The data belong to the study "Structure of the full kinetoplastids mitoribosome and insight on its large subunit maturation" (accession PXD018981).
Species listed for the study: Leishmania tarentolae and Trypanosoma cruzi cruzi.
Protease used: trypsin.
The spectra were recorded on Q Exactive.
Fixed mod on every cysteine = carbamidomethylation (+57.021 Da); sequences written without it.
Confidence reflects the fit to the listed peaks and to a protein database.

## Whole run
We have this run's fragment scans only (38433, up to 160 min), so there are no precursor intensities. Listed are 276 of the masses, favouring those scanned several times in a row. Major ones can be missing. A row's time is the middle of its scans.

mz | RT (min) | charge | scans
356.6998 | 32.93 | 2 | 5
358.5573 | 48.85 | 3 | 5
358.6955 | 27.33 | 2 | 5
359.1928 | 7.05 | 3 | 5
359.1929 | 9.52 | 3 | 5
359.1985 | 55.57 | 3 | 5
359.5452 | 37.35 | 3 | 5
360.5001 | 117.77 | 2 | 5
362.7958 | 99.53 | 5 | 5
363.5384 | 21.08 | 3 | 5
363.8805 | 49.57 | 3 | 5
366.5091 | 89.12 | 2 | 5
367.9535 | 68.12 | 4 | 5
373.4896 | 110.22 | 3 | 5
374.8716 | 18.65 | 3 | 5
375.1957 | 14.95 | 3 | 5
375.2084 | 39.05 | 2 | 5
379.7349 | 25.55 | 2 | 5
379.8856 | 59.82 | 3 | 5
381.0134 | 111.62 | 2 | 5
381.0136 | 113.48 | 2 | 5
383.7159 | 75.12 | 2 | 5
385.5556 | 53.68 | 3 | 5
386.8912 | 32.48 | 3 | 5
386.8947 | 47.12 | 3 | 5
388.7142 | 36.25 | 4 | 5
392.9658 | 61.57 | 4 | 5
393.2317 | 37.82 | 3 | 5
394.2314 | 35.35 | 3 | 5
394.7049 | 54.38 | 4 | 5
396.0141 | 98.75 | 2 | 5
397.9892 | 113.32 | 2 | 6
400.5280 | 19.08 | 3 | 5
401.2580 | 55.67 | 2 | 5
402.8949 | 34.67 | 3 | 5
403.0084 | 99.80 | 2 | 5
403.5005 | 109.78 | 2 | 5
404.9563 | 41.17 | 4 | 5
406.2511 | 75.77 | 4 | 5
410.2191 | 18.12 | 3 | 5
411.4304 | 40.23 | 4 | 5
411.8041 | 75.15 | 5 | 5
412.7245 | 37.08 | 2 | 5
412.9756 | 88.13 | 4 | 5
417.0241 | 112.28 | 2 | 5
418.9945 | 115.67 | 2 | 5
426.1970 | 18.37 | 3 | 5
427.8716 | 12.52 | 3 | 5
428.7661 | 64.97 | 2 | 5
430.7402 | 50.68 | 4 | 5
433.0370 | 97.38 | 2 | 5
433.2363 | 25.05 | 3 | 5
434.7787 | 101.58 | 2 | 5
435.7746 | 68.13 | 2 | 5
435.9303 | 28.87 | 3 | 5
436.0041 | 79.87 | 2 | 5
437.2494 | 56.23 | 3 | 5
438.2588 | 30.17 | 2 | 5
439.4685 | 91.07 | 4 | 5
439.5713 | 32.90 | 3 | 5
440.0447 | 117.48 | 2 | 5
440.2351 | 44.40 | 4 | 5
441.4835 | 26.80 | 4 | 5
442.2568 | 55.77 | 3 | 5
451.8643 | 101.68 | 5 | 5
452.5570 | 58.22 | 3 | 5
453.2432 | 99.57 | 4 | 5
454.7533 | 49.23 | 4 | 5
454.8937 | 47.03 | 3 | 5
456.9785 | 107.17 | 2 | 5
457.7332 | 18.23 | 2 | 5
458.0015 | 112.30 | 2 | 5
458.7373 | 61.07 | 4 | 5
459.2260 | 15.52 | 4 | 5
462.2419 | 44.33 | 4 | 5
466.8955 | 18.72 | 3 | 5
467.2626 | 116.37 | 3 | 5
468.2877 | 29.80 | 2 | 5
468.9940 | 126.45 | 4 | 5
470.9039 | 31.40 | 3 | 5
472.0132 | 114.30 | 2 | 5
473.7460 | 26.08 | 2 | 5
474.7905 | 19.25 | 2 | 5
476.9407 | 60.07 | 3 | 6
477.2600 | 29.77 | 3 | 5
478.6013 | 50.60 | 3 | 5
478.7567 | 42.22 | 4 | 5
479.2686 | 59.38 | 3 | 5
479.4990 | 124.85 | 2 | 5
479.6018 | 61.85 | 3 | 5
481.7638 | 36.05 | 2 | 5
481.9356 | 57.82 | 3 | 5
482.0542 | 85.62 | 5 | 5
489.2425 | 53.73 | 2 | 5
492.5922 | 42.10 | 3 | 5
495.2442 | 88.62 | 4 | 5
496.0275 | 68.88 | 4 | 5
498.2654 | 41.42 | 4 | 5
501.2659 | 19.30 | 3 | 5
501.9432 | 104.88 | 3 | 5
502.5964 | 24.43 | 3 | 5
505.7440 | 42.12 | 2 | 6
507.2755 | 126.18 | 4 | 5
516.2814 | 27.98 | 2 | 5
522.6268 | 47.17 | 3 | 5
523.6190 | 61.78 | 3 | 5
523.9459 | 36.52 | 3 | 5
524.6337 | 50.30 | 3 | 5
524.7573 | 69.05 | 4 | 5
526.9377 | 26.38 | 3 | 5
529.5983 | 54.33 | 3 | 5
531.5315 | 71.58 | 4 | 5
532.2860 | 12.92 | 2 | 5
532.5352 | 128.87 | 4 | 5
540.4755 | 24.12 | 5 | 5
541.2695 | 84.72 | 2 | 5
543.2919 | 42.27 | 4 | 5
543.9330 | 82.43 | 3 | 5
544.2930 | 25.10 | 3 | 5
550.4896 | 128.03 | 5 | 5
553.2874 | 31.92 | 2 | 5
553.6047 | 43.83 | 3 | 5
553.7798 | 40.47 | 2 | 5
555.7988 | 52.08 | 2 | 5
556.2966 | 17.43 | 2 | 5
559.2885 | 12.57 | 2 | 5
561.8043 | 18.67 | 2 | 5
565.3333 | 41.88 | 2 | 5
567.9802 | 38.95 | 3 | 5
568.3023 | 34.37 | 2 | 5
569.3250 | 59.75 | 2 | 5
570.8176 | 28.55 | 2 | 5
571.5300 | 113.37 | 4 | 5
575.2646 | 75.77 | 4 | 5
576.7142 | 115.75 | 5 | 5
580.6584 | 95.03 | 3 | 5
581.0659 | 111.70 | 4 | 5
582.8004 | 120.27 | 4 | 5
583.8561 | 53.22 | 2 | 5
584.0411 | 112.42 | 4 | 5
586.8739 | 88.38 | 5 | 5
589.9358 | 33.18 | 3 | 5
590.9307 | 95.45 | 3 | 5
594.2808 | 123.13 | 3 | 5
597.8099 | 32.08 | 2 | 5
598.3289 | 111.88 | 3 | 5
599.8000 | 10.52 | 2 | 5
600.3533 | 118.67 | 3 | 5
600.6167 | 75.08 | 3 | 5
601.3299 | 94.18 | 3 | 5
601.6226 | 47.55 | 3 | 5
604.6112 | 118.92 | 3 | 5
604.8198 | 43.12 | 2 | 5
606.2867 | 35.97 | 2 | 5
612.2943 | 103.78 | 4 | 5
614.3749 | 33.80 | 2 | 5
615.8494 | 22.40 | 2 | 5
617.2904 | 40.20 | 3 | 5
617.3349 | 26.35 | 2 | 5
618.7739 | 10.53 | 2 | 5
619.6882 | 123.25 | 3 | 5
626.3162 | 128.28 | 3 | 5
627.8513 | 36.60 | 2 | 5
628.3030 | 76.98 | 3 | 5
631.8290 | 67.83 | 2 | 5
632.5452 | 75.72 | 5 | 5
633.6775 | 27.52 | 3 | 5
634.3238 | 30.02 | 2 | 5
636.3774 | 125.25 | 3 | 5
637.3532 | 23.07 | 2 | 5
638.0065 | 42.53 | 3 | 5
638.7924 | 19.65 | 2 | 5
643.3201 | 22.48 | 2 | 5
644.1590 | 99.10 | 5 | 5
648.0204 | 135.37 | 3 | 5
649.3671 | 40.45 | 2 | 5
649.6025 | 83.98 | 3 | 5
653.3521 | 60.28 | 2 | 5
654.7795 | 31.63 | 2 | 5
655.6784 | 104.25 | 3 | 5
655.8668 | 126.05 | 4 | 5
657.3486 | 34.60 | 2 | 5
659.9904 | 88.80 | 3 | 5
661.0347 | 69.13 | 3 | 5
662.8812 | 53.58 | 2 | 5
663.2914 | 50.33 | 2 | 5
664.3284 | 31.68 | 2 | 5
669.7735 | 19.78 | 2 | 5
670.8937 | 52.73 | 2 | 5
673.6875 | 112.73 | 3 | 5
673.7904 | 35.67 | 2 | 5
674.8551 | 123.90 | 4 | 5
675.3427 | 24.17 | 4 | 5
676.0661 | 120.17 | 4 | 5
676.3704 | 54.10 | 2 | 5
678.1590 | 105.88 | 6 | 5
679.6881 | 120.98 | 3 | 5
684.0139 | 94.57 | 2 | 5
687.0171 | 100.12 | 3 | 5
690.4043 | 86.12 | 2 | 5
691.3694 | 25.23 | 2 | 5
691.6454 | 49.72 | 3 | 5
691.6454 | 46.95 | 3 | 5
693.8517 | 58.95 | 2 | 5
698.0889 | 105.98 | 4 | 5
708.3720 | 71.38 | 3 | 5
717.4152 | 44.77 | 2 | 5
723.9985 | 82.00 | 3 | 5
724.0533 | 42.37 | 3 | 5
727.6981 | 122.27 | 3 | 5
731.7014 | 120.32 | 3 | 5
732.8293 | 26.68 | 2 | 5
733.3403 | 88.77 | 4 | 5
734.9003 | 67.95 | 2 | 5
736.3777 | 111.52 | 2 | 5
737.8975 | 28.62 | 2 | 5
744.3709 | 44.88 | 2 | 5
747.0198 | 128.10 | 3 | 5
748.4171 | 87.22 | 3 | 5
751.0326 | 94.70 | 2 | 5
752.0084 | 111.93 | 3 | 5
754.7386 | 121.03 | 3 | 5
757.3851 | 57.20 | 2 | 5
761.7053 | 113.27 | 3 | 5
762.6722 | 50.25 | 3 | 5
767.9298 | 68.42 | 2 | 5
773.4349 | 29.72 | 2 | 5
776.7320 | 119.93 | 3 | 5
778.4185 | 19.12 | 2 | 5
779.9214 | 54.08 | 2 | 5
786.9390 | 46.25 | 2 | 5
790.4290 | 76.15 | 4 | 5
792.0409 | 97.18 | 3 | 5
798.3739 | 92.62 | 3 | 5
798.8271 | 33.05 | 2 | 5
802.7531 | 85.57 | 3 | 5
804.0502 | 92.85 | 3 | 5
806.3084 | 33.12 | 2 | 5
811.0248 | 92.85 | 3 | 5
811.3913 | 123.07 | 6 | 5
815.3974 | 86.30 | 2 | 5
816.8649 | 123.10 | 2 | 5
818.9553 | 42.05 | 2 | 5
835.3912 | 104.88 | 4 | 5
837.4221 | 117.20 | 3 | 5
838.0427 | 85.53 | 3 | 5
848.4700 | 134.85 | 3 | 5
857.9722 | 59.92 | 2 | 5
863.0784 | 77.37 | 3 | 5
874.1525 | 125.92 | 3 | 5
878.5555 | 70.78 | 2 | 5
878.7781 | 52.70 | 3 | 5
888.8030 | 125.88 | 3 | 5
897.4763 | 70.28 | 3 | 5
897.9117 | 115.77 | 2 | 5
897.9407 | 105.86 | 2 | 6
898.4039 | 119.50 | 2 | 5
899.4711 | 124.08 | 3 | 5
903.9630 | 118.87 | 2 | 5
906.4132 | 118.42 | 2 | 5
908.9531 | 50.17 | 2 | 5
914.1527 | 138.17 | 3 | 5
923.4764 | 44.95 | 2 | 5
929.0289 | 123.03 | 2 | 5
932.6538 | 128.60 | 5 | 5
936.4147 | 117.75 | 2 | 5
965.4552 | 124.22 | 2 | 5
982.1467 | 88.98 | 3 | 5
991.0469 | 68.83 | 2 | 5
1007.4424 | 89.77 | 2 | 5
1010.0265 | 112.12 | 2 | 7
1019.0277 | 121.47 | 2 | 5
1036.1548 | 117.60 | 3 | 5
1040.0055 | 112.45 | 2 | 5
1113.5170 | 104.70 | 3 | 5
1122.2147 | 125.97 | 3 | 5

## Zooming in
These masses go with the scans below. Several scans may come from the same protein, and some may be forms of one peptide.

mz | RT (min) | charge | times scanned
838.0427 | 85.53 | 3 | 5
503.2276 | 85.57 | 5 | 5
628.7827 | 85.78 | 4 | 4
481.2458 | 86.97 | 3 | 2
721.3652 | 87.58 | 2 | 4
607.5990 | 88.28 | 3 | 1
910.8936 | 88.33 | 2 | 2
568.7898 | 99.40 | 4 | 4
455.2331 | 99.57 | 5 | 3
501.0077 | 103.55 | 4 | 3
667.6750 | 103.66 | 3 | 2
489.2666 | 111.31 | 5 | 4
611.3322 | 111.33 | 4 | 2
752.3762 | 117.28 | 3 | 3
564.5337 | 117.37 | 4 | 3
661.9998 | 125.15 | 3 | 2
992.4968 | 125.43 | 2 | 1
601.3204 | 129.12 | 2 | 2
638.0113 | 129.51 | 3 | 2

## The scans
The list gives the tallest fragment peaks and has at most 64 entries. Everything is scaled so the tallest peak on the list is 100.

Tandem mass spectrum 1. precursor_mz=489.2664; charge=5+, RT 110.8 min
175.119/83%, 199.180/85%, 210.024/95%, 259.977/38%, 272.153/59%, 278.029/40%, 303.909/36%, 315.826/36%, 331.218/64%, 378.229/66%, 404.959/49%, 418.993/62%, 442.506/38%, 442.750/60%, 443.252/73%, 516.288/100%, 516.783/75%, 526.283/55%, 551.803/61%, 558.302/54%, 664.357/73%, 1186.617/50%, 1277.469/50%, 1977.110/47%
Matched peaks: 516.288 -> y8²⁺, 199.180 -> a2, 175.119 -> y1, 664.357 -> y11²⁺, 378.229 -> y6²⁺, 331.218 -> y2, 551.803 -> y9²⁺, 442.750 -> y7²⁺, 272.153 -> y4²⁺, 558.302 -> b9²⁺
Candidate: LLSKQFFHNPQAFEVIPDRR
ID confidence: fairly high, 90%
Competing matches: nothing close
Protein: Uncharacterized protein (ECC02_003325, A0A7J6YAK2, Trypanosoma cruzi)

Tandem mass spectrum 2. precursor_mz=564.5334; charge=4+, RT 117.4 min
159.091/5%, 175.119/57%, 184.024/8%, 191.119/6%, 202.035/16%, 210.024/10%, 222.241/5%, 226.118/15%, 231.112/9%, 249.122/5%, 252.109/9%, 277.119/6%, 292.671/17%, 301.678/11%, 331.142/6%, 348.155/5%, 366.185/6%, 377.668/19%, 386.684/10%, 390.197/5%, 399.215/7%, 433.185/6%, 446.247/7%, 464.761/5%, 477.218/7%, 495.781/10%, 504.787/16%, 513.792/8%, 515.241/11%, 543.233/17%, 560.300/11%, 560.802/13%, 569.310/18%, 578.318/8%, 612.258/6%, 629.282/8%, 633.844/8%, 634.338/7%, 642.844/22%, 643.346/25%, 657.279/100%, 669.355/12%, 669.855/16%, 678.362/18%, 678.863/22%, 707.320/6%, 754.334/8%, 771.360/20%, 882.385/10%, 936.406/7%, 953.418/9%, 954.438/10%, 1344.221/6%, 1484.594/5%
Matched peaks: 657.279 -> b5, 175.119 -> y1, 643.346 -> y10-NH3²⁺, 678.863 -> y11-NH3²⁺, 642.844 -> y10-H2O²⁺, 377.668 -> b6²⁺, 569.310 -> y9-H2O²⁺, 678.362 -> y11-H2O²⁺, 543.233 -> b4, 292.671 -> y4-H2O²⁺, 504.787 -> y8-H2O²⁺, 226.118 -> PQ internal, 515.241 -> a4, 301.678 -> y4²⁺, 882.385 -> b7, 231.112 -> a2, 252.109 -> HN internal, 953.418 -> b8, 513.792 -> y8²⁺, 754.334 -> b6, 629.282 -> a5, 578.318 -> y9²⁺, 477.218 -> b8²⁺, 446.247 -> y3, 936.406 -> b8-NH3, 433.185 -> b7-NH3²⁺, 277.119 -> FE internal, 348.155 -> AFE internal, 249.122 -> FE-CO internal
Candidate: (pyro)-QFFHNPQAFEVIPDRRDR
ID confidence: high, 99%
Competing matches: nothing close
Protein: Uncharacterized protein (ECC02_003325, A0A7J6YAK2, Trypanosoma cruzi)

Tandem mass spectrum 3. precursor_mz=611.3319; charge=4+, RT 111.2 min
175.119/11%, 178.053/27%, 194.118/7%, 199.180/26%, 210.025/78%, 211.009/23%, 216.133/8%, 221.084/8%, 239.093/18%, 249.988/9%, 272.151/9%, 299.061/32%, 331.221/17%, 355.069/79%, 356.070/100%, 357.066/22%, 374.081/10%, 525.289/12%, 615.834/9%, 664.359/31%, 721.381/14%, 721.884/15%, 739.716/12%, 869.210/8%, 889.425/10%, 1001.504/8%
Same neutral mass as scan 1, in a different charge state and at about the same time. The peaks in common include scan 1's y1, y2, y4²⁺ and y11²⁺.
Matched peaks: 664.359 -> y11²⁺, 199.180 -> a2, 331.221 -> y2, 721.884 -> y12²⁺ 13C, 721.381 -> y12²⁺, 525.289 -> y4-H2O, 175.119 -> y1, 272.151 -> y4²⁺, 615.834 -> y10²⁺
Candidate: LLSKQFFHNPQAFEVIPDRR
ID confidence: fairly high, 90%
Competing matches: nothing close
Protein: Uncharacterized protein (ECC02_003325, A0A7J6YAK2, Trypanosoma cruzi)

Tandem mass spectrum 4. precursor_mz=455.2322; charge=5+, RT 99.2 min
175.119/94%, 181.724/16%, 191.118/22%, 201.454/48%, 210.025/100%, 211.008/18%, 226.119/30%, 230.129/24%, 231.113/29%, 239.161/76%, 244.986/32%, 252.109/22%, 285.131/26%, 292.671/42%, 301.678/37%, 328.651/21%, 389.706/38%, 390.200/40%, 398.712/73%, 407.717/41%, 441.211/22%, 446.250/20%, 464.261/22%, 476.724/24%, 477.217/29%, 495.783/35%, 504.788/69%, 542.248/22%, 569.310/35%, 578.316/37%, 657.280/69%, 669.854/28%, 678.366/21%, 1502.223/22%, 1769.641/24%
Relative to scan 2, this peptide measures about 17.02 Da heavier. Shared peaks include scan 2's y1, y3, y4²⁺ and y9²⁺.
Matched peaks: 175.119 -> y1, 398.712 -> y6-H2O²⁺, 504.788 -> y8-H2O²⁺, 657.280 -> b5-NH3, 201.454 -> y4³⁺, 292.671 -> y4-H2O²⁺, 407.717 -> y6²⁺, 301.678 -> y4²⁺, 578.316 -> y9²⁺, 569.310 -> y9-H2O²⁺, 226.119 -> PQ internal, 477.217 -> b8-NH3²⁺, 476.724 -> b8-H2O²⁺, 441.211 -> b7-H2O²⁺, 542.248 -> b4-H2O, 464.261 -> y7²⁺, 252.109 -> HN internal, 328.651 -> b5-H2O²⁺, 678.366 -> y11-H2O²⁺, 446.250 -> y3
Candidate: QFFHNPQAFEVIPDRRDR
ID confidence: fairly high, 90%
Competing matches: nothing close
Protein: Uncharacterized protein (ECC02_003325, A0A7J6YAK2, Trypanosoma cruzi)

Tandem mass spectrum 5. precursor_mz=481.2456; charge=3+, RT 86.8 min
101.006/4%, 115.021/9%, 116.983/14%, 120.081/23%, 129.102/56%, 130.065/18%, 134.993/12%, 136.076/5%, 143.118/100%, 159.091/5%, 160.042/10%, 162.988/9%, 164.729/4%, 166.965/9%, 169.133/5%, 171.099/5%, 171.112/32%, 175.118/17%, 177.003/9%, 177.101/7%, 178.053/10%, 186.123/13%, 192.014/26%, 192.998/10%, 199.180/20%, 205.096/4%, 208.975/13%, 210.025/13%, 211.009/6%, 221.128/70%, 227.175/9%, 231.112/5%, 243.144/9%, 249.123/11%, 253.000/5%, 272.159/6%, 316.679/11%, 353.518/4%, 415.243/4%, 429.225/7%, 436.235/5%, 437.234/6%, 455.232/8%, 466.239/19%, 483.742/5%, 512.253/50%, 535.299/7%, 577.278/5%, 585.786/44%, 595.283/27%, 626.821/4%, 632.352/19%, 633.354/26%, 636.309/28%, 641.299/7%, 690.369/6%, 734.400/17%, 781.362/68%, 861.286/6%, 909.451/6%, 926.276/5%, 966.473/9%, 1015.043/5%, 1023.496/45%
Matched peaks: 143.118 -> a2, 221.128 -> TF-CO internal, 781.362 -> y5, 512.253 -> y8²⁺, 1023.496 -> y8, 585.786 -> y9²⁺, 171.112 -> b2, 636.309 -> y10²⁺, 595.283 -> y4, 120.081 -> immonium F, 466.239 -> y3, 175.118 -> y1, 186.123 -> GK internal, 249.123 -> TF internal, 243.144 -> GGK internal, 966.473 -> y7, 455.232 -> y6²⁺, 429.225 -> GGKW internal, 177.101 -> FG-CO internal, 272.159 -> b3, 909.451 -> y6, 231.112 -> TF-H2O internal, 136.076 -> immonium Y, 483.742 -> y7²⁺, 159.091 -> immonium W, 205.096 -> FG internal
Candidate: AVTFGGKWEYQR
ID confidence: high, 99%
Competing matches: nothing close
Protein: Uncharacterized protein (ECC02_003325, A0A7J6YAK2, Trypanosoma cruzi)

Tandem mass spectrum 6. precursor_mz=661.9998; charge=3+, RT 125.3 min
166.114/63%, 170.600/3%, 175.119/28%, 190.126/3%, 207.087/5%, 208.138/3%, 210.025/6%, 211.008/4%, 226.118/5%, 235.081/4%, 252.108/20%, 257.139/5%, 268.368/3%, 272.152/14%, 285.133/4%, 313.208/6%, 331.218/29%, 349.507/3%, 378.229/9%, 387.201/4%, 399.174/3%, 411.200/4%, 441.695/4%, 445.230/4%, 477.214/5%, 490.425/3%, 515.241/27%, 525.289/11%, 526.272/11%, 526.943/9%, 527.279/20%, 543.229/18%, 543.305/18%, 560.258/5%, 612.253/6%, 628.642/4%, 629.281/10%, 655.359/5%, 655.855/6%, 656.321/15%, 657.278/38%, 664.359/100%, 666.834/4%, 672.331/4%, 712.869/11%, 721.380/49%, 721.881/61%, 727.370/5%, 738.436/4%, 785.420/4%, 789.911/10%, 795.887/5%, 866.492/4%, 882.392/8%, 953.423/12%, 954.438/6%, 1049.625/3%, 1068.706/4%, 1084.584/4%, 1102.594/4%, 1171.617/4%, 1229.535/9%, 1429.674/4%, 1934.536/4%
Relative to scan 2, the neutral mass is about 271.13 Da lighter. Shared peaks include that scan's b4, b5, b7, b8, b8²⁺ and y1. Shifted by that mass, divided by the ion's charge: that scan's y4²⁺ to 166.114 (y2²⁺ here), y8²⁺ to 378.229 (y6²⁺ here).
Matched peaks: 664.359 -> y11²⁺, 166.114 -> y2²⁺, 721.881 -> y12²⁺ 13C, 721.380 -> y12²⁺, 657.278 -> b5, 331.218 -> y2, 175.119 -> y1, 515.241 -> a4, 252.108 -> HN internal, 543.229 -> b4, 543.305 -> y4, 656.321 -> prec-NH3³⁺, 272.152 -> y4²⁺, 953.423 -> b8, 525.289 -> y4-H2O, 712.869 -> y12-NH3²⁺, 526.272 -> y4-NH3, 629.281 -> a5, 789.911 -> y13²⁺, 1229.535 -> b10, 378.229 -> y6²⁺, 526.943 -> y13³⁺, 882.392 -> b7, 313.208 -> y2-H2O, 655.855 -> y11-NH3²⁺, 226.118 -> PQ internal, 257.139 -> FH-CO internal, 655.359 -> y11-H2O²⁺, 477.214 -> b8²⁺, 738.436 -> y6-NH3, 672.331 -> PQAFEV internal, 1084.584 -> y9-H2O, 285.133 -> FH internal, 1102.594 -> y9, 441.695 -> b7²⁺, 411.200 -> NPQA internal, 866.492 -> y7-H2O, 399.174 -> FHN internal
Candidate: (pyro)-QFFHNPQAFEVIPDRR
ID confidence: high, 99%
Competing matches: nothing close
Protein: Uncharacterized protein (ECC02_003325, A0A7J6YAK2, Trypanosoma cruzi)

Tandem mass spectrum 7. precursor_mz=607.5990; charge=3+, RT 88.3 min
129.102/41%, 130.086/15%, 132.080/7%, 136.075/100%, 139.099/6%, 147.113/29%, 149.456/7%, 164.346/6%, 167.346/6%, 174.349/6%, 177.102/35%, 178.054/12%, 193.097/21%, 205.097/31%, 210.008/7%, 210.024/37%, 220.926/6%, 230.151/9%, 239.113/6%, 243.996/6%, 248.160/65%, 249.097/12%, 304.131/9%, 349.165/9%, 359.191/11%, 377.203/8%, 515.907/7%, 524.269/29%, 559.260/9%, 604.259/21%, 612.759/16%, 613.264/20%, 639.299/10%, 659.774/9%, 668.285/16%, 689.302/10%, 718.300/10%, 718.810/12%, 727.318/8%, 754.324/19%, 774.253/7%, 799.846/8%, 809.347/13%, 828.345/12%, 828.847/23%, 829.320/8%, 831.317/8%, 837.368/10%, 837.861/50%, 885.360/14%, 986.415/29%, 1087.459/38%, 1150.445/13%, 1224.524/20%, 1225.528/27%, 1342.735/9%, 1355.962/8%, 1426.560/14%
Matched peaks: 136.075 -> immonium Y, 248.160 -> y2, 129.102 -> y1-H2O, 1087.459 -> y9, 177.102 -> a2, 205.097 -> b2, 986.415 -> y8, 524.269 -> y4, 147.113 -> y1, 1225.528 -> y10 13C, 828.847 -> b14-H2O²⁺, 604.259 -> y10-NH3²⁺, 613.264 -> y10²⁺ 13C, 1224.524 -> y10, 754.324 -> y6, 612.759 -> y10²⁺, 668.285 -> y11-NH3²⁺, 130.086 -> y1-NH3, 885.360 -> y7, 1426.560 -> b12-H2O, 828.345 -> y14-H2O²⁺, 718.810 -> y12-NH3²⁺, 359.191 -> y3-H2O, 718.300 -> y12-H2O²⁺, 639.299 -> y5, 837.368 -> y14²⁺, 230.151 -> y2-H2O, 829.320 -> b14-NH3²⁺, 799.846 -> y13-H2O²⁺, 727.318 -> y12²⁺, 377.203 -> y3, 239.113 -> HT internal
Candidate: FGYTQHTTMDDFETK
ID confidence: high, 99%
Competing matches: nothing close
Protein: Uncharacterized protein (ECC02_003325, A0A7J6YAK2, Trypanosoma cruzi)

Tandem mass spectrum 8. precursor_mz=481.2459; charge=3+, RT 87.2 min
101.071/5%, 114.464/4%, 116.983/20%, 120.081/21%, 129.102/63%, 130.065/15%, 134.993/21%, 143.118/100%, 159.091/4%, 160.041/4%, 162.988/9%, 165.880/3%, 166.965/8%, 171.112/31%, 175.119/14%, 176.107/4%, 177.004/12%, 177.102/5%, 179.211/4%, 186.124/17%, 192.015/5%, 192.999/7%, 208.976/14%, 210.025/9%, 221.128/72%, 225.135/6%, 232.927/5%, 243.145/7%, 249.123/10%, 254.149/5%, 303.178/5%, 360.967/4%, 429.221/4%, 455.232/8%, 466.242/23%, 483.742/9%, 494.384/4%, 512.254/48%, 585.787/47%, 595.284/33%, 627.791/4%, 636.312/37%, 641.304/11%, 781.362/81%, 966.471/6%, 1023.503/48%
Same precursor as scan 5 and at about the same time. Shared peaks include scan 5's y5, y6²⁺, y7, y7²⁺, y8, y8²⁺, y9²⁺ and y10²⁺.
Matched peaks: 143.118 -> a2, 781.362 -> y5, 221.128 -> TF-CO internal, 512.254 -> y8²⁺, 1023.503 -> y8, 585.787 -> y9²⁺, 636.312 -> y10²⁺, 595.284 -> y4, 171.112 -> b2, 466.242 -> y3, 120.081 -> immonium F, 186.124 -> GK internal, 175.119 -> y1, 249.123 -> TF internal, 483.742 -> y7²⁺, 455.232 -> y6²⁺, 243.145 -> GGK internal, 966.471 -> y7, 254.149 -> b3-H2O, 101.071 -> immonium Q, 303.178 -> y2, 429.221 -> GGKW internal, 159.091 -> immonium W
Candidate: AVTFGGKWEYQR
ID confidence: high, 99%
Competing matches: nothing close
Protein: Uncharacterized protein (ECC02_003325, A0A7J6YAK2, Trypanosoma cruzi)

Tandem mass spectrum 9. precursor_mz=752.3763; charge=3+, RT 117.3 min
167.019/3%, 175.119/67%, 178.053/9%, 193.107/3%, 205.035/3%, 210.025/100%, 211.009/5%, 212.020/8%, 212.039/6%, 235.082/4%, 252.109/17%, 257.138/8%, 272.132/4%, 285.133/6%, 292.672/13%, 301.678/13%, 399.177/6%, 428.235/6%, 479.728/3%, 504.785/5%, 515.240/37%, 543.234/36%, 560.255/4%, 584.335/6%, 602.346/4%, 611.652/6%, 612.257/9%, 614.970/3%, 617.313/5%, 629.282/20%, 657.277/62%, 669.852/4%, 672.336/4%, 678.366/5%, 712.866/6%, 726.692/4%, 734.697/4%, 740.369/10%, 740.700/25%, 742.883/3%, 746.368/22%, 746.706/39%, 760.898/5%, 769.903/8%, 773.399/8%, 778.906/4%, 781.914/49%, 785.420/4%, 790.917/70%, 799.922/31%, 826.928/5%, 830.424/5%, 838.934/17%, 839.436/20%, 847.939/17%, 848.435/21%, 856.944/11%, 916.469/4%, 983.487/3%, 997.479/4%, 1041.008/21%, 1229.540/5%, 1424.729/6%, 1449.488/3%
Same neutral mass as scan 2, in a different charge state and at about the same time. The peaks in common include that scan's b4, b5, y1 and y4²⁺.
Matched peaks: 790.917 -> y13-H2O²⁺, 175.119 -> y1, 657.277 -> b5, 746.706 -> prec-NH3³⁺, 515.240 -> a4, 543.234 -> b4, 799.922 -> y13²⁺, 746.368 -> prec-H2O³⁺, 848.435 -> y14-NH3²⁺, 1041.008 -> b17²⁺, 629.282 -> a5, 252.109 -> HN internal, 847.939 -> y14-H2O²⁺, 292.672 -> y4-H2O²⁺, 301.678 -> y4²⁺, 856.944 -> y14²⁺, 257.138 -> FH-CO internal, 584.335 -> y4-H2O, 285.133 -> FH internal, 399.177 -> FHN internal, 428.235 -> y3-H2O, 678.366 -> y11-H2O²⁺, 504.785 -> y8-H2O²⁺, 1229.540 -> b10, 602.346 -> y4, 672.336 -> PQAFEV internal, 916.469 -> y15-H2O²⁺, 272.132 -> y2-H2O, 983.487 -> b16²⁺, 742.883 -> y12-NH3²⁺
Candidate: (pyro)-QFFHNPQAFEVIPDRRDR
ID confidence: fairly high, 90%
Competing matches: nothing close
Protein: Uncharacterized protein (ECC02_003325, A0A7J6YAK2, Trypanosoma cruzi)

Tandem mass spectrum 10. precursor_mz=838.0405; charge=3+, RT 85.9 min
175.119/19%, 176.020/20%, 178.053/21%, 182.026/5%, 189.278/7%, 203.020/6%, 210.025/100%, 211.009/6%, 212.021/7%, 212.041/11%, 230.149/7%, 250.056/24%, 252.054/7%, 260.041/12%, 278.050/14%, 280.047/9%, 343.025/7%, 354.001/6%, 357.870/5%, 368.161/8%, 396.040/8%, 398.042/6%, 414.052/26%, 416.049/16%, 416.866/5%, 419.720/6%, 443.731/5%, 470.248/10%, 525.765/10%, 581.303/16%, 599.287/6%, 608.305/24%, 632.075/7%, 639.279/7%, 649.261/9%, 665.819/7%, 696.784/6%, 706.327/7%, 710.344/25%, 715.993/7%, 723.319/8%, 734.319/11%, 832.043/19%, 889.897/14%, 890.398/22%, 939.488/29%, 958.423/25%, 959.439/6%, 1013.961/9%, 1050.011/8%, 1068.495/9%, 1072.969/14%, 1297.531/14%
Relative to scan 7, the neutral mass is about 691.32 Da heavier. Shifted by that mass, divided by the ion's charge: that scan's y2 to 939.488 (y7 here), y10²⁺ to 958.423 (y15²⁺ here), y12²⁺ to 1072.969 (y17²⁺ here).
Matched peaks: 939.488 -> y7, 958.423 -> y15²⁺, 710.344 -> y5, 608.305 -> y9²⁺, 890.398 -> y14²⁺ 13C, 832.043 -> prec-H2O³⁺, 175.119 -> y1, 581.303 -> y4, 1072.969 -> y17²⁺, 1297.531 -> b11, 889.897 -> y14²⁺, 734.319 -> b6, 525.765 -> y8-H2O²⁺, 470.248 -> y7²⁺, 1013.961 -> y16-NH3²⁺, 649.261 -> b11²⁺, 368.161 -> b3, 723.319 -> y11²⁺, 706.327 -> a6, 665.819 -> y10²⁺, 230.149 -> TK internal, 419.720 -> y6²⁺, 599.287 -> y9-H2O²⁺
Candidate: FGYTQHTTMDDFETKEYKDR
ID confidence: high, 99%
Competing matches: nothing close
Protein: Uncharacterized protein (ECC02_003325, A0A7J6YAK2, Trypanosoma cruzi)

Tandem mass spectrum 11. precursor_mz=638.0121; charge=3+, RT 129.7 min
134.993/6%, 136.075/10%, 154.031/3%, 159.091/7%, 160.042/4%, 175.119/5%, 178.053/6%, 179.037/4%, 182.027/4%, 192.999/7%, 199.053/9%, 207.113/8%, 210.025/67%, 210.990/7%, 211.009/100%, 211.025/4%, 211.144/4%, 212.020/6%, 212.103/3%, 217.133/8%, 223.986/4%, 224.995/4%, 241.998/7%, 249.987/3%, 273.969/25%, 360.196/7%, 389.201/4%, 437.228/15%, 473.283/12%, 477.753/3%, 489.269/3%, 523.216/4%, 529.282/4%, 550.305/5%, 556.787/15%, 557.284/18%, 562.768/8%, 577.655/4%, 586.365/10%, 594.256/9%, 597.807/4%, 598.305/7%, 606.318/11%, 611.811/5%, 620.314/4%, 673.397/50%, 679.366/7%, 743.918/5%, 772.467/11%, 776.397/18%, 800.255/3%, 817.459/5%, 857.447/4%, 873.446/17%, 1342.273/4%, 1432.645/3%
Matched peaks: 673.397 -> y6, 473.283 -> y4, 772.467 -> y7, 586.365 -> y5, 679.366 -> y11²⁺, 159.091 -> immonium W, 360.196 -> y3, 175.119 -> y1, 620.314 -> b10²⁺
Candidate: (pyro)-QAPFKRENWVSLIQGR
ID confidence: fairly high, 90%
Competing matches: nothing close
Protein: Uncharacterized protein (ECC02_003325, A0A7J6YAK2, Trypanosoma cruzi)

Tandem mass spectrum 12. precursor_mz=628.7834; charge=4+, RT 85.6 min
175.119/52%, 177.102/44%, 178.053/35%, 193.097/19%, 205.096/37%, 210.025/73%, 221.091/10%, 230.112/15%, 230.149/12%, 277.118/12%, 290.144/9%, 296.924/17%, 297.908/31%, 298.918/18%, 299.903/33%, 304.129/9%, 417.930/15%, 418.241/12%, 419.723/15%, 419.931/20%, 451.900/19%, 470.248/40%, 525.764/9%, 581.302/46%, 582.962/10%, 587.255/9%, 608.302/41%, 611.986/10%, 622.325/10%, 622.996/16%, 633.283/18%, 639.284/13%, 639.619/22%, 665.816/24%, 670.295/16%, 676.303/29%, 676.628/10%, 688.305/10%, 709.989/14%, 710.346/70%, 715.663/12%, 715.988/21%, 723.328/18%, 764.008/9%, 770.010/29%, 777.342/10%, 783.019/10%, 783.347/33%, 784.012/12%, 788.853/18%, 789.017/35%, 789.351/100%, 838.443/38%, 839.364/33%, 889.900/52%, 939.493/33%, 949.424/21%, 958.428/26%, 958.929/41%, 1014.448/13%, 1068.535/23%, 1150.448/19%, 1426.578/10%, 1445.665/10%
The same neutral mass as scan 10, in a different charge state and at about the same time. The peaks in common include that scan's y6²⁺, y7, y7²⁺, y9²⁺, y10²⁺, y11²⁺, y14²⁺ and y15²⁺.
Matched peaks: 710.346 -> y5, 889.900 -> y14²⁺, 175.119 -> y1, 581.302 -> y4, 177.102 -> a2, 958.929 -> y15²⁺ 13C, 608.302 -> y9²⁺, 470.248 -> y7²⁺, 838.443 -> y6, 205.096 -> b2, 789.017 -> y19³⁺, 839.364 -> y13²⁺, 939.493 -> y7, 770.010 -> y18³⁺, 958.428 -> y15²⁺, 665.816 -> y10²⁺, 1068.535 -> y8, 639.619 -> y15³⁺ 13C, 949.424 -> y15-H2O²⁺, 193.097 -> GY-CO internal, 788.853 -> y12²⁺, 723.328 -> y11²⁺, 230.112 -> TQ internal, 419.723 -> y6²⁺, 639.284 -> y15³⁺, 277.118 -> FE internal, 230.149 -> TK internal, 715.663 -> y17³⁺, 418.241 -> y3, 1445.665 -> y11, 1426.578 -> b12-H2O, 221.091 -> GY internal, 525.764 -> y8-H2O²⁺, 290.144 -> y2
Candidate: FGYTQHTTMDDFETKEYKDR
ID confidence: high, 99%
Competing matches: nothing close
Protein: Uncharacterized protein (ECC02_003325, A0A7J6YAK2, Trypanosoma cruzi)

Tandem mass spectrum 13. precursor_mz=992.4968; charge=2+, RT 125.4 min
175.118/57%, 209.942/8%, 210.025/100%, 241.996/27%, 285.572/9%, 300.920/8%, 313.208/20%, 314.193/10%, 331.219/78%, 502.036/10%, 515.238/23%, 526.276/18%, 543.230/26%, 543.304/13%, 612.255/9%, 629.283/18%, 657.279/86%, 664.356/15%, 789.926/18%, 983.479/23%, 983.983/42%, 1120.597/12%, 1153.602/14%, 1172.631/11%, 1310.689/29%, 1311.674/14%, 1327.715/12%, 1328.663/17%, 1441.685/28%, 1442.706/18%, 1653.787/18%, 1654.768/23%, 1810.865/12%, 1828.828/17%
The same neutral mass as scan 6, at another charge and at about the same time. Recurring here: that scan's b4, b5, y1, y2, y4, y11²⁺ and y13²⁺.
Matched peaks: 657.279 -> b5, 331.219 -> y2, 175.118 -> y1, 983.983 -> prec-NH3²⁺, 1310.689 -> y11-NH3, 1441.685 -> b12, 543.230 -> b4, 983.479 -> prec-H2O²⁺, 515.238 -> a4, 313.208 -> y2-H2O, 1653.787 -> b14, 526.276 -> y4-NH3, 629.283 -> a5, 789.926 -> y13²⁺, 664.356 -> y11²⁺, 543.304 -> y4, 1327.715 -> y11, 314.193 -> y2-NH3
Candidate: (pyro)-QFFHNPQAFEVIPDRR
ID confidence: fairly high, 90%
Competing matches: nothing close
Protein: Uncharacterized protein (ECC02_003325, A0A7J6YAK2, Trypanosoma cruzi)

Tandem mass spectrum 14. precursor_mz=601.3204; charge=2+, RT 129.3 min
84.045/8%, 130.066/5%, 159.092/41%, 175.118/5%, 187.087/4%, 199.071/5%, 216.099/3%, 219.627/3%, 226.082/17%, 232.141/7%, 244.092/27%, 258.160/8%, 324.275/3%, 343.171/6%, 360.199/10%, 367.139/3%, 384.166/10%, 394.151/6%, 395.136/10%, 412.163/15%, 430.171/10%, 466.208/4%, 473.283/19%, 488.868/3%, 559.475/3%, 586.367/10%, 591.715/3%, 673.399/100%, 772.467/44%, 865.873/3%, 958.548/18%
Against scan 11, the neutral mass is about 710.39 Da lighter. Recurring here: scan 11's y1, y3, y4, y5, y6 and y7.
Matched peaks: 673.399 -> y6, 772.467 -> y7, 159.092 -> immonium W, 244.092 -> b2, 473.283 -> y4, 958.548 -> y8, 226.082 -> b2-H2O, 412.163 -> b3-H2O, 360.199 -> y3, 586.367 -> y5, 430.171 -> b3, 84.045 -> immonium E-H2O, 232.141 -> y2, 343.171 -> y3-NH3, 175.118 -> y1, 216.099 -> a2
Candidate: ENWVSLIQGR
ID confidence: high, 99%
Competing matches: nothing close
Protein: Uncharacterized protein (ECC02_003325, A0A7J6YAK2, Trypanosoma cruzi)

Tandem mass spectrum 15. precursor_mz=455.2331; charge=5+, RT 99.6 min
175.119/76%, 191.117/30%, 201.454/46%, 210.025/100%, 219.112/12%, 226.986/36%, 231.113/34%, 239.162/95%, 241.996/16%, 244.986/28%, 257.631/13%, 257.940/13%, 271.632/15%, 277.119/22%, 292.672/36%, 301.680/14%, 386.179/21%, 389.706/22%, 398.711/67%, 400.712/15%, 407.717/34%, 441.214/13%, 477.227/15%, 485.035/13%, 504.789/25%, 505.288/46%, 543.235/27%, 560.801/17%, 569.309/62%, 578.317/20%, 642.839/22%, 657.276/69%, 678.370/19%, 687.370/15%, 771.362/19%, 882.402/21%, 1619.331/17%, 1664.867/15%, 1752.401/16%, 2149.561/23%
The same precursor as scan 4 and at about the same time. The peaks in common include scan 4's y1, y4²⁺, y4³⁺, y6²⁺ and y9²⁺.
Matched peaks: 175.119 -> y1, 657.276 -> b5-NH3, 398.711 -> y6-H2O²⁺, 569.309 -> y9-H2O²⁺, 201.454 -> y4³⁺, 505.288 -> y8-NH3²⁺, 292.672 -> y4-H2O²⁺, 407.717 -> y6²⁺, 191.117 -> AF-CO internal, 543.235 -> b4-NH3, 504.789 -> y8-H2O²⁺, 277.119 -> FE internal, 642.839 -> y10-H2O²⁺, 386.179 -> b6²⁺, 882.402 -> b7-NH3, 578.317 -> y9²⁺, 771.362 -> b6, 678.370 -> y11-H2O²⁺, 271.632 -> b4-H2O²⁺, 687.370 -> y11²⁺, 301.680 -> y4²⁺, 441.214 -> b7-H2O²⁺, 219.112 -> AF internal
Candidate: QFFHNPQAFEVIPDRRDR
ID confidence: fairly high, 90%
Competing matches: nothing close
Protein: Uncharacterized protein (ECC02_003325, A0A7J6YAK2, Trypanosoma cruzi)

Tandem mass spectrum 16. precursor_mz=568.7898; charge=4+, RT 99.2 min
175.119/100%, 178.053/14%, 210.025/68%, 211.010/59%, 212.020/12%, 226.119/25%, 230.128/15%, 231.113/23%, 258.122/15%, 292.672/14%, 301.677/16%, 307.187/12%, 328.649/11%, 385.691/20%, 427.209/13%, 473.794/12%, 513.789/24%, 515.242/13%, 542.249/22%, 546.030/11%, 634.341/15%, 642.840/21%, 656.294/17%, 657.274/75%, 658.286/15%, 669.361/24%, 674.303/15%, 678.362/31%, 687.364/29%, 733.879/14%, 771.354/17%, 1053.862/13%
The same neutral mass as scan 15, at another charge and at about the same time. The peaks in common include scan 15's b6, y1, y4²⁺ and y11²⁺.
Matched peaks: 175.119 -> y1, 657.274 -> b5-NH3, 678.362 -> y11-H2O²⁺, 687.364 -> y11²⁺, 226.119 -> PQ internal, 513.789 -> y8²⁺, 542.249 -> b4-H2O, 642.840 -> y10-H2O²⁺, 771.354 -> b6, 656.294 -> b5-H2O, 301.677 -> y4²⁺, 674.303 -> b5, 258.122 -> b2-H2O, 292.672 -> y4-H2O²⁺, 328.649 -> b5-H2O²⁺
Candidate: QFFHNPQAFEVIPDRRDR
ID confidence: fairly high, 90%
Competing matches: nothing close
Protein: Uncharacterized protein (ECC02_003325, A0A7J6YAK2, Trypanosoma cruzi)

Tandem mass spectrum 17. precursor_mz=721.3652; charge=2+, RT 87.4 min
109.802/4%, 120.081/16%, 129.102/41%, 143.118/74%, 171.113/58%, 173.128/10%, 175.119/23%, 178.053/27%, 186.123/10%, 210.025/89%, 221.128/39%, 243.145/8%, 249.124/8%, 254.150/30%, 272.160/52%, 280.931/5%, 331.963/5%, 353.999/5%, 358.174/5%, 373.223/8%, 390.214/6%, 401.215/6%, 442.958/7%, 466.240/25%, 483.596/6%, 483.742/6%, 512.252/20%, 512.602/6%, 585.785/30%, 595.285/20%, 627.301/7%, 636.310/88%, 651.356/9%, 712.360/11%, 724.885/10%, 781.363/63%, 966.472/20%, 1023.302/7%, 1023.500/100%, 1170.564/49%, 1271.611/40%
The same neutral mass as scan 8, in a different charge state and at about the same time. Recurring here: scan 8's y4, y5, y7, y7²⁺, y8, y8²⁺, y9²⁺ and y10²⁺.
Matched peaks: 1023.500 -> y8, 636.310 -> y10²⁺, 143.118 -> a2, 781.363 -> y5, 171.113 -> b2, 272.160 -> b3, 1170.564 -> y9, 1271.611 -> y10, 221.128 -> TF-CO internal, 254.150 -> b3-H2O, 585.785 -> y9²⁺, 466.240 -> y3, 175.119 -> y1, 595.285 -> y4, 512.252 -> y8²⁺, 966.472 -> y7, 120.081 -> immonium F, 712.360 -> prec-H2O²⁺, 186.123 -> GK internal, 243.145 -> GGK internal, 249.124 -> TF internal, 627.301 -> y10-H2O²⁺, 390.214 -> FGGK internal, 483.742 -> y7²⁺, 401.215 -> b4-H2O
Candidate: AVTFGGKWEYQR
ID confidence: high, 99%
Competing matches: nothing close
Protein: Uncharacterized protein (ECC02_003325, A0A7J6YAK2, Trypanosoma cruzi)

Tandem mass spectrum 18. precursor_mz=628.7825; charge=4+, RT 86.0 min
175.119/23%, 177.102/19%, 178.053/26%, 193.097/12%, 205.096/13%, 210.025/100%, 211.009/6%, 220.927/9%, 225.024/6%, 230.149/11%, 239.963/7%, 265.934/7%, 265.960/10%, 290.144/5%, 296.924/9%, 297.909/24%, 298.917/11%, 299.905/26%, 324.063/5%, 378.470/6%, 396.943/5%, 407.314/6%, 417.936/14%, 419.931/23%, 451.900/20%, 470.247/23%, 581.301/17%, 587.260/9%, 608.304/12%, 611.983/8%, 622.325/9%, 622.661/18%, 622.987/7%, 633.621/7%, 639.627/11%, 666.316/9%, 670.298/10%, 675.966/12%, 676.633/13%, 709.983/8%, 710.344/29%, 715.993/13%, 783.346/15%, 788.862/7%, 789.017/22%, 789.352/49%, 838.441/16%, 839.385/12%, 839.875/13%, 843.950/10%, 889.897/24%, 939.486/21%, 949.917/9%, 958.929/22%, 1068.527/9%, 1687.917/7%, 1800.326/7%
The same neutral mass as scan 10, in a different charge state and at about the same time. Recurring here: that scan's y1, y4, y5, y7, y7²⁺, y9²⁺ and y14²⁺.
Matched peaks: 789.352 -> y19³⁺ 13C, 710.344 -> y5, 889.897 -> y14²⁺, 470.247 -> y7²⁺, 175.119 -> y1, 789.017 -> y19³⁺, 939.486 -> y7, 177.102 -> a2, 581.301 -> y4, 838.441 -> y6, 205.096 -> b2, 608.304 -> y9²⁺, 949.917 -> y15-NH3²⁺, 1068.527 -> y8, 290.144 -> y2
Candidate: FGYTQHTTMDDFETKEYKDR
ID confidence: high, 99%
Competing matches: nothing close
Protein: Uncharacterized protein (ECC02_003325, A0A7J6YAK2, Trypanosoma cruzi)

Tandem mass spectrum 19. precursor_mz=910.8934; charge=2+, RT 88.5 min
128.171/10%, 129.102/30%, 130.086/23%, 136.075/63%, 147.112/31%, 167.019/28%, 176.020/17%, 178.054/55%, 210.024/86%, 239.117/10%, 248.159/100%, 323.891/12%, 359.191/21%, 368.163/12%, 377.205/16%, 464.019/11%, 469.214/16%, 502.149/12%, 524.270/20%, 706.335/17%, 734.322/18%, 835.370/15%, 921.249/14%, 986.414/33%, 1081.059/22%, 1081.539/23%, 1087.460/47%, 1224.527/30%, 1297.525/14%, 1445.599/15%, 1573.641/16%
The same neutral mass as scan 7, in a different charge state and at about the same time. The peaks in common include that scan's y1, y2, y3, y4, y8, y9 and y10.
Matched peaks: 248.159 -> y2, 136.075 -> immonium Y, 1087.460 -> y9, 986.414 -> y8, 147.112 -> y1, 1224.527 -> y10, 129.102 -> y1-H2O, 130.086 -> y1-NH3, 359.191 -> y3-H2O, 524.270 -> y4, 734.322 -> b6, 706.335 -> a6, 469.214 -> b4, 1573.641 -> b13, 377.205 -> y3, 835.370 -> b7, 1297.525 -> b11, 368.163 -> b3
Candidate: FGYTQHTTMDDFETK
ID confidence: high, 99%
Competing matches: nothing close
Protein: Uncharacterized protein (ECC02_003325, A0A7J6YAK2, Trypanosoma cruzi)

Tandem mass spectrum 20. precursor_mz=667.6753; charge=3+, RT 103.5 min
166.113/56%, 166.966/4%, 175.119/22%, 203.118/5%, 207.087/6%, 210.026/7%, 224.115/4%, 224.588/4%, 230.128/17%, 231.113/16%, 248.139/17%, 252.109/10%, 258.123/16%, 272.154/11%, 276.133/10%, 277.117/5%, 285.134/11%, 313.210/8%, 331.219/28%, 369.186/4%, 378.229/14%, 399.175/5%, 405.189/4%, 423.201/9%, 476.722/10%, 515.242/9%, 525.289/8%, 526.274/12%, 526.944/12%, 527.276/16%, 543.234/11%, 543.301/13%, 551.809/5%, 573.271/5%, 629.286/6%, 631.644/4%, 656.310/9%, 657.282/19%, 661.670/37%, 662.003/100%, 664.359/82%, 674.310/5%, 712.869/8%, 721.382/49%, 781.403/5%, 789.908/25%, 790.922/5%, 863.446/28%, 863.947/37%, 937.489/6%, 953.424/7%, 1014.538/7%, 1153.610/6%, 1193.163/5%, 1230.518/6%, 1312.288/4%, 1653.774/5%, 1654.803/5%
Against scan 13, the neutral mass is about 17.03 Da heavier. Recurring here: that scan's y1, y2, y4, y11²⁺ and y13²⁺. Shifted by that mass: that scan's b5 to 674.310.
Matched peaks: 662.003 -> prec-NH3³⁺, 664.359 -> y11²⁺, 166.113 -> y2²⁺, 721.382 -> y12²⁺, 661.670 -> prec-H2O³⁺, 863.947 -> y14²⁺ 13C, 863.446 -> y14²⁺, 331.219 -> y2, 789.908 -> y13²⁺, 175.119 -> y1, 657.282 -> b5-NH3, 248.139 -> a2, 527.276 -> y13³⁺ 13C, 258.123 -> b2-H2O, 378.229 -> y6²⁺, 543.301 -> y4, 526.944 -> y13³⁺, 526.274 -> y4-NH3, 272.154 -> y4²⁺, 285.134 -> FH internal, 543.234 -> b4-NH3, 476.722 -> b8-H2O²⁺, 252.109 -> HN internal, 276.133 -> b2, 423.201 -> b3, 525.289 -> y4-H2O, 712.869 -> y12-NH3²⁺, 313.210 -> y2-H2O, 953.424 -> b8-NH3, 1014.538 -> y8-NH3, 1653.774 -> b14-NH3, 399.175 -> FHN internal, 781.403 -> y13-NH3²⁺, 551.809 -> y9²⁺, 674.310 -> b5, 277.117 -> FE internal, 405.189 -> b3-H2O, 369.186 -> PDR internal, 224.115 -> HN-CO internal
Candidate: QFFHNPQAFEVIPDRR
ID confidence: high, 99%
Competing matches: nothing close
Protein: Uncharacterized protein (ECC02_003325, A0A7J6YAK2, Trypanosoma cruzi)

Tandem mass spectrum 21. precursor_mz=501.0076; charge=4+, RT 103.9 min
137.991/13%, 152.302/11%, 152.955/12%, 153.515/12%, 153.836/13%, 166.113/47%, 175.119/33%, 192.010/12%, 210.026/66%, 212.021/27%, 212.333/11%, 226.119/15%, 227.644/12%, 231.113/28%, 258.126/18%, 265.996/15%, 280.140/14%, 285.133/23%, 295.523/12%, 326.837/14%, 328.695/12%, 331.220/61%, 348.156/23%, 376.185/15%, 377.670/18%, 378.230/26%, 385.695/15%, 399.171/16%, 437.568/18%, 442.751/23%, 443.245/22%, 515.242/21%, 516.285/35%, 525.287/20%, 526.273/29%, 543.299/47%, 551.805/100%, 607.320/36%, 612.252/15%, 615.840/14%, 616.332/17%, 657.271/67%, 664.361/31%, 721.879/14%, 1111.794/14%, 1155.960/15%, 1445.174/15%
Same neutral mass as scan 20, at another charge and at about the same time. Recurring here: that scan's y1, y2, y2²⁺, y4, y6²⁺, y9²⁺ and y11²⁺.
Matched peaks: 551.805 -> y9²⁺, 331.220 -> y2, 166.113 -> y2²⁺, 543.299 -> y4, 607.320 -> y10-NH3²⁺, 516.285 -> y8²⁺, 175.119 -> y1, 664.361 -> y11²⁺, 526.273 -> y4-NH3, 378.230 -> y6²⁺, 348.156 -> AFE internal, 442.751 -> y7²⁺, 285.133 -> FH internal, 443.245 -> y11³⁺, 525.287 -> y4-H2O, 377.670 -> b6-NH3²⁺, 258.126 -> b2-H2O, 376.185 -> FEV internal, 226.119 -> PQ internal, 615.840 -> y10²⁺, 328.695 -> y5²⁺
Candidate: QFFHNPQAFEVIPDRR
ID confidence: high, 99%
Competing matches: nothing close
Protein: Uncharacterized protein (ECC02_003325, A0A7J6YAK2, Trypanosoma cruzi)

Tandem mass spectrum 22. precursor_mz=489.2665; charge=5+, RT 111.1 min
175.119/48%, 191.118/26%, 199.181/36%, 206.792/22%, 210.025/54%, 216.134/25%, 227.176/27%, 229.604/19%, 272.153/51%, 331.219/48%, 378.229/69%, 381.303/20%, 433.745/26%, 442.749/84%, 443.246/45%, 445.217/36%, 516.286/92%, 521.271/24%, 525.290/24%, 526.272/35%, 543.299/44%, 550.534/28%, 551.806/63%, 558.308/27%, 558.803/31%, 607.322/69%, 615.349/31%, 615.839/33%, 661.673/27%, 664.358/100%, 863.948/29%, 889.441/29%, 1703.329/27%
The same precursor as scan 1 and at about the same time. Recurring here: that scan's y1, y2, y4²⁺, y6²⁺, y7²⁺, y8²⁺, y9²⁺ and y11²⁺.
Matched peaks: 664.358 -> y11²⁺, 516.286 -> y8²⁺, 442.749 -> y7²⁺, 607.322 -> y10-NH3²⁺, 378.229 -> y6²⁺, 551.806 -> y9²⁺, 272.153 -> y4²⁺, 175.119 -> y1, 331.219 -> y2, 443.246 -> y11³⁺, 543.299 -> y4, 199.181 -> a2, 526.272 -> y4-NH3, 615.839 -> y10²⁺, 227.176 -> b2, 558.308 -> b9²⁺, 433.745 -> y7-H2O²⁺, 216.134 -> SK internal, 525.290 -> y4-H2O
Candidate: LLSKQFFHNPQAFEVIPDRR
ID confidence: high, 99%
Competing matches: nothing close
Protein: Uncharacterized protein (ECC02_003325, A0A7J6YAK2, Trypanosoma cruzi)

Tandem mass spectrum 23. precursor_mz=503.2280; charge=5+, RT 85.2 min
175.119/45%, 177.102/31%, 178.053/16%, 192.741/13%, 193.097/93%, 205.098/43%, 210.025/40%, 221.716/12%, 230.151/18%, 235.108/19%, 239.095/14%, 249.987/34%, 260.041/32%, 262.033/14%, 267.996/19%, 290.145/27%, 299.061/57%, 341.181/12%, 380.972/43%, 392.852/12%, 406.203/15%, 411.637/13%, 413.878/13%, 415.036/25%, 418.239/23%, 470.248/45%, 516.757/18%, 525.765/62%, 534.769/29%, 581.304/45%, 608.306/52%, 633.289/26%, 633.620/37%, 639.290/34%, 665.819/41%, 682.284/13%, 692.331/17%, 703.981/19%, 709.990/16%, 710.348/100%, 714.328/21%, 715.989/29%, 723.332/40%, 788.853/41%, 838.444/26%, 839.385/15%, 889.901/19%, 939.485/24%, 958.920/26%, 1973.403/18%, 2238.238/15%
Same neutral mass as scan 12, at another charge and at about the same time. Recurring here: that scan's y7, y7²⁺, y9²⁺, y10²⁺, y11²⁺, y12²⁺, y14²⁺ and y15³⁺.
Matched peaks: 710.348 -> y5, 525.765 -> y8-H2O²⁺, 608.306 -> y9²⁺, 470.248 -> y7²⁺, 175.119 -> y1, 581.304 -> y4, 205.098 -> b2, 788.853 -> y12²⁺, 665.819 -> y10²⁺, 723.332 -> y11²⁺, 639.290 -> y15³⁺, 177.102 -> a2, 534.769 -> y8²⁺, 290.145 -> y2, 838.444 -> y6, 939.485 -> y7, 418.239 -> y3, 714.328 -> y11-H2O²⁺, 889.901 -> y14²⁺, 230.151 -> TK internal, 692.331 -> y5-H2O
Candidate: FGYTQHTTMDDFETKEYKDR
ID confidence: high, 99%
Competing matches: nothing close
Protein: Uncharacterized protein (ECC02_003325, A0A7J6YAK2, Trypanosoma cruzi)

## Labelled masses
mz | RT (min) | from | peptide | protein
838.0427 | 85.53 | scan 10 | FGYTQHTTMDDFETKEYKDR | Uncharacterized protein (A0A7J6YAK2)
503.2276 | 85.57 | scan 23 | FGYTQHTTMDDFETKEYKDR | Uncharacterized protein (A0A7J6YAK2)
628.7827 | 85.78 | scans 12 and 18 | FGYTQHTTMDDFETKEYKDR | Uncharacterized protein (A0A7J6YAK2)
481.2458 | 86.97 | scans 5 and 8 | AVTFGGKWEYQR | Uncharacterized protein (A0A7J6YAK2)
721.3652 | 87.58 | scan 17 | AVTFGGKWEYQR | Uncharacterized protein (A0A7J6YAK2)
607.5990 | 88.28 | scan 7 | FGYTQHTTMDDFETK | Uncharacterized protein (A0A7J6YAK2)
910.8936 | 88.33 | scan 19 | FGYTQHTTMDDFETK | Uncharacterized protein (A0A7J6YAK2)
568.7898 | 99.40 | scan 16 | QFFHNPQAFEVIPDRRDR | Uncharacterized protein (A0A7J6YAK2)
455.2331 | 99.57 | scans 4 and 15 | QFFHNPQAFEVIPDRRDR | Uncharacterized protein (A0A7J6YAK2)
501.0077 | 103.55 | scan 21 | QFFHNPQAFEVIPDRR | Uncharacterized protein (A0A7J6YAK2)
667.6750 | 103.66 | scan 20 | QFFHNPQAFEVIPDRR | Uncharacterized protein (A0A7J6YAK2)
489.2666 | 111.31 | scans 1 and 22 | LLSKQFFHNPQAFEVIPDRR | Uncharacterized protein (A0A7J6YAK2)
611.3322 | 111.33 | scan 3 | LLSKQFFHNPQAFEVIPDRR | Uncharacterized protein (A0A7J6YAK2)
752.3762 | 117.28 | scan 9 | (pyro)-QFFHNPQAFEVIPDRRDR | Uncharacterized protein (A0A7J6YAK2)
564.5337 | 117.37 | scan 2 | (pyro)-QFFHNPQAFEVIPDRRDR | Uncharacterized protein (A0A7J6YAK2)
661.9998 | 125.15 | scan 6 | (pyro)-QFFHNPQAFEVIPDRR | Uncharacterized protein (A0A7J6YAK2)
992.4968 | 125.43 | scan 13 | (pyro)-QFFHNPQAFEVIPDRR | Uncharacterized protein (A0A7J6YAK2)
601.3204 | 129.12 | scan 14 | ENWVSLIQGR | Uncharacterized protein (A0A7J6YAK2)
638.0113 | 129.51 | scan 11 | (pyro)-QAPFKRENWVSLIQGR | Uncharacterized protein (A0A7J6YAK2)

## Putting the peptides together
- Scans 1, 2, 3, 4, 5, 6, 7, 8, 9, 10, 11, 12, 13, 14, 15, 16, 17, 18, 19, 20, 21, 22 and 23: 8 peptides of Uncharacterized protein (ECC02_003325, A0A7J6YAK2, Trypanosoma cruzi). These scans cover residues 878-893 and 901-954 of its 1827 residues.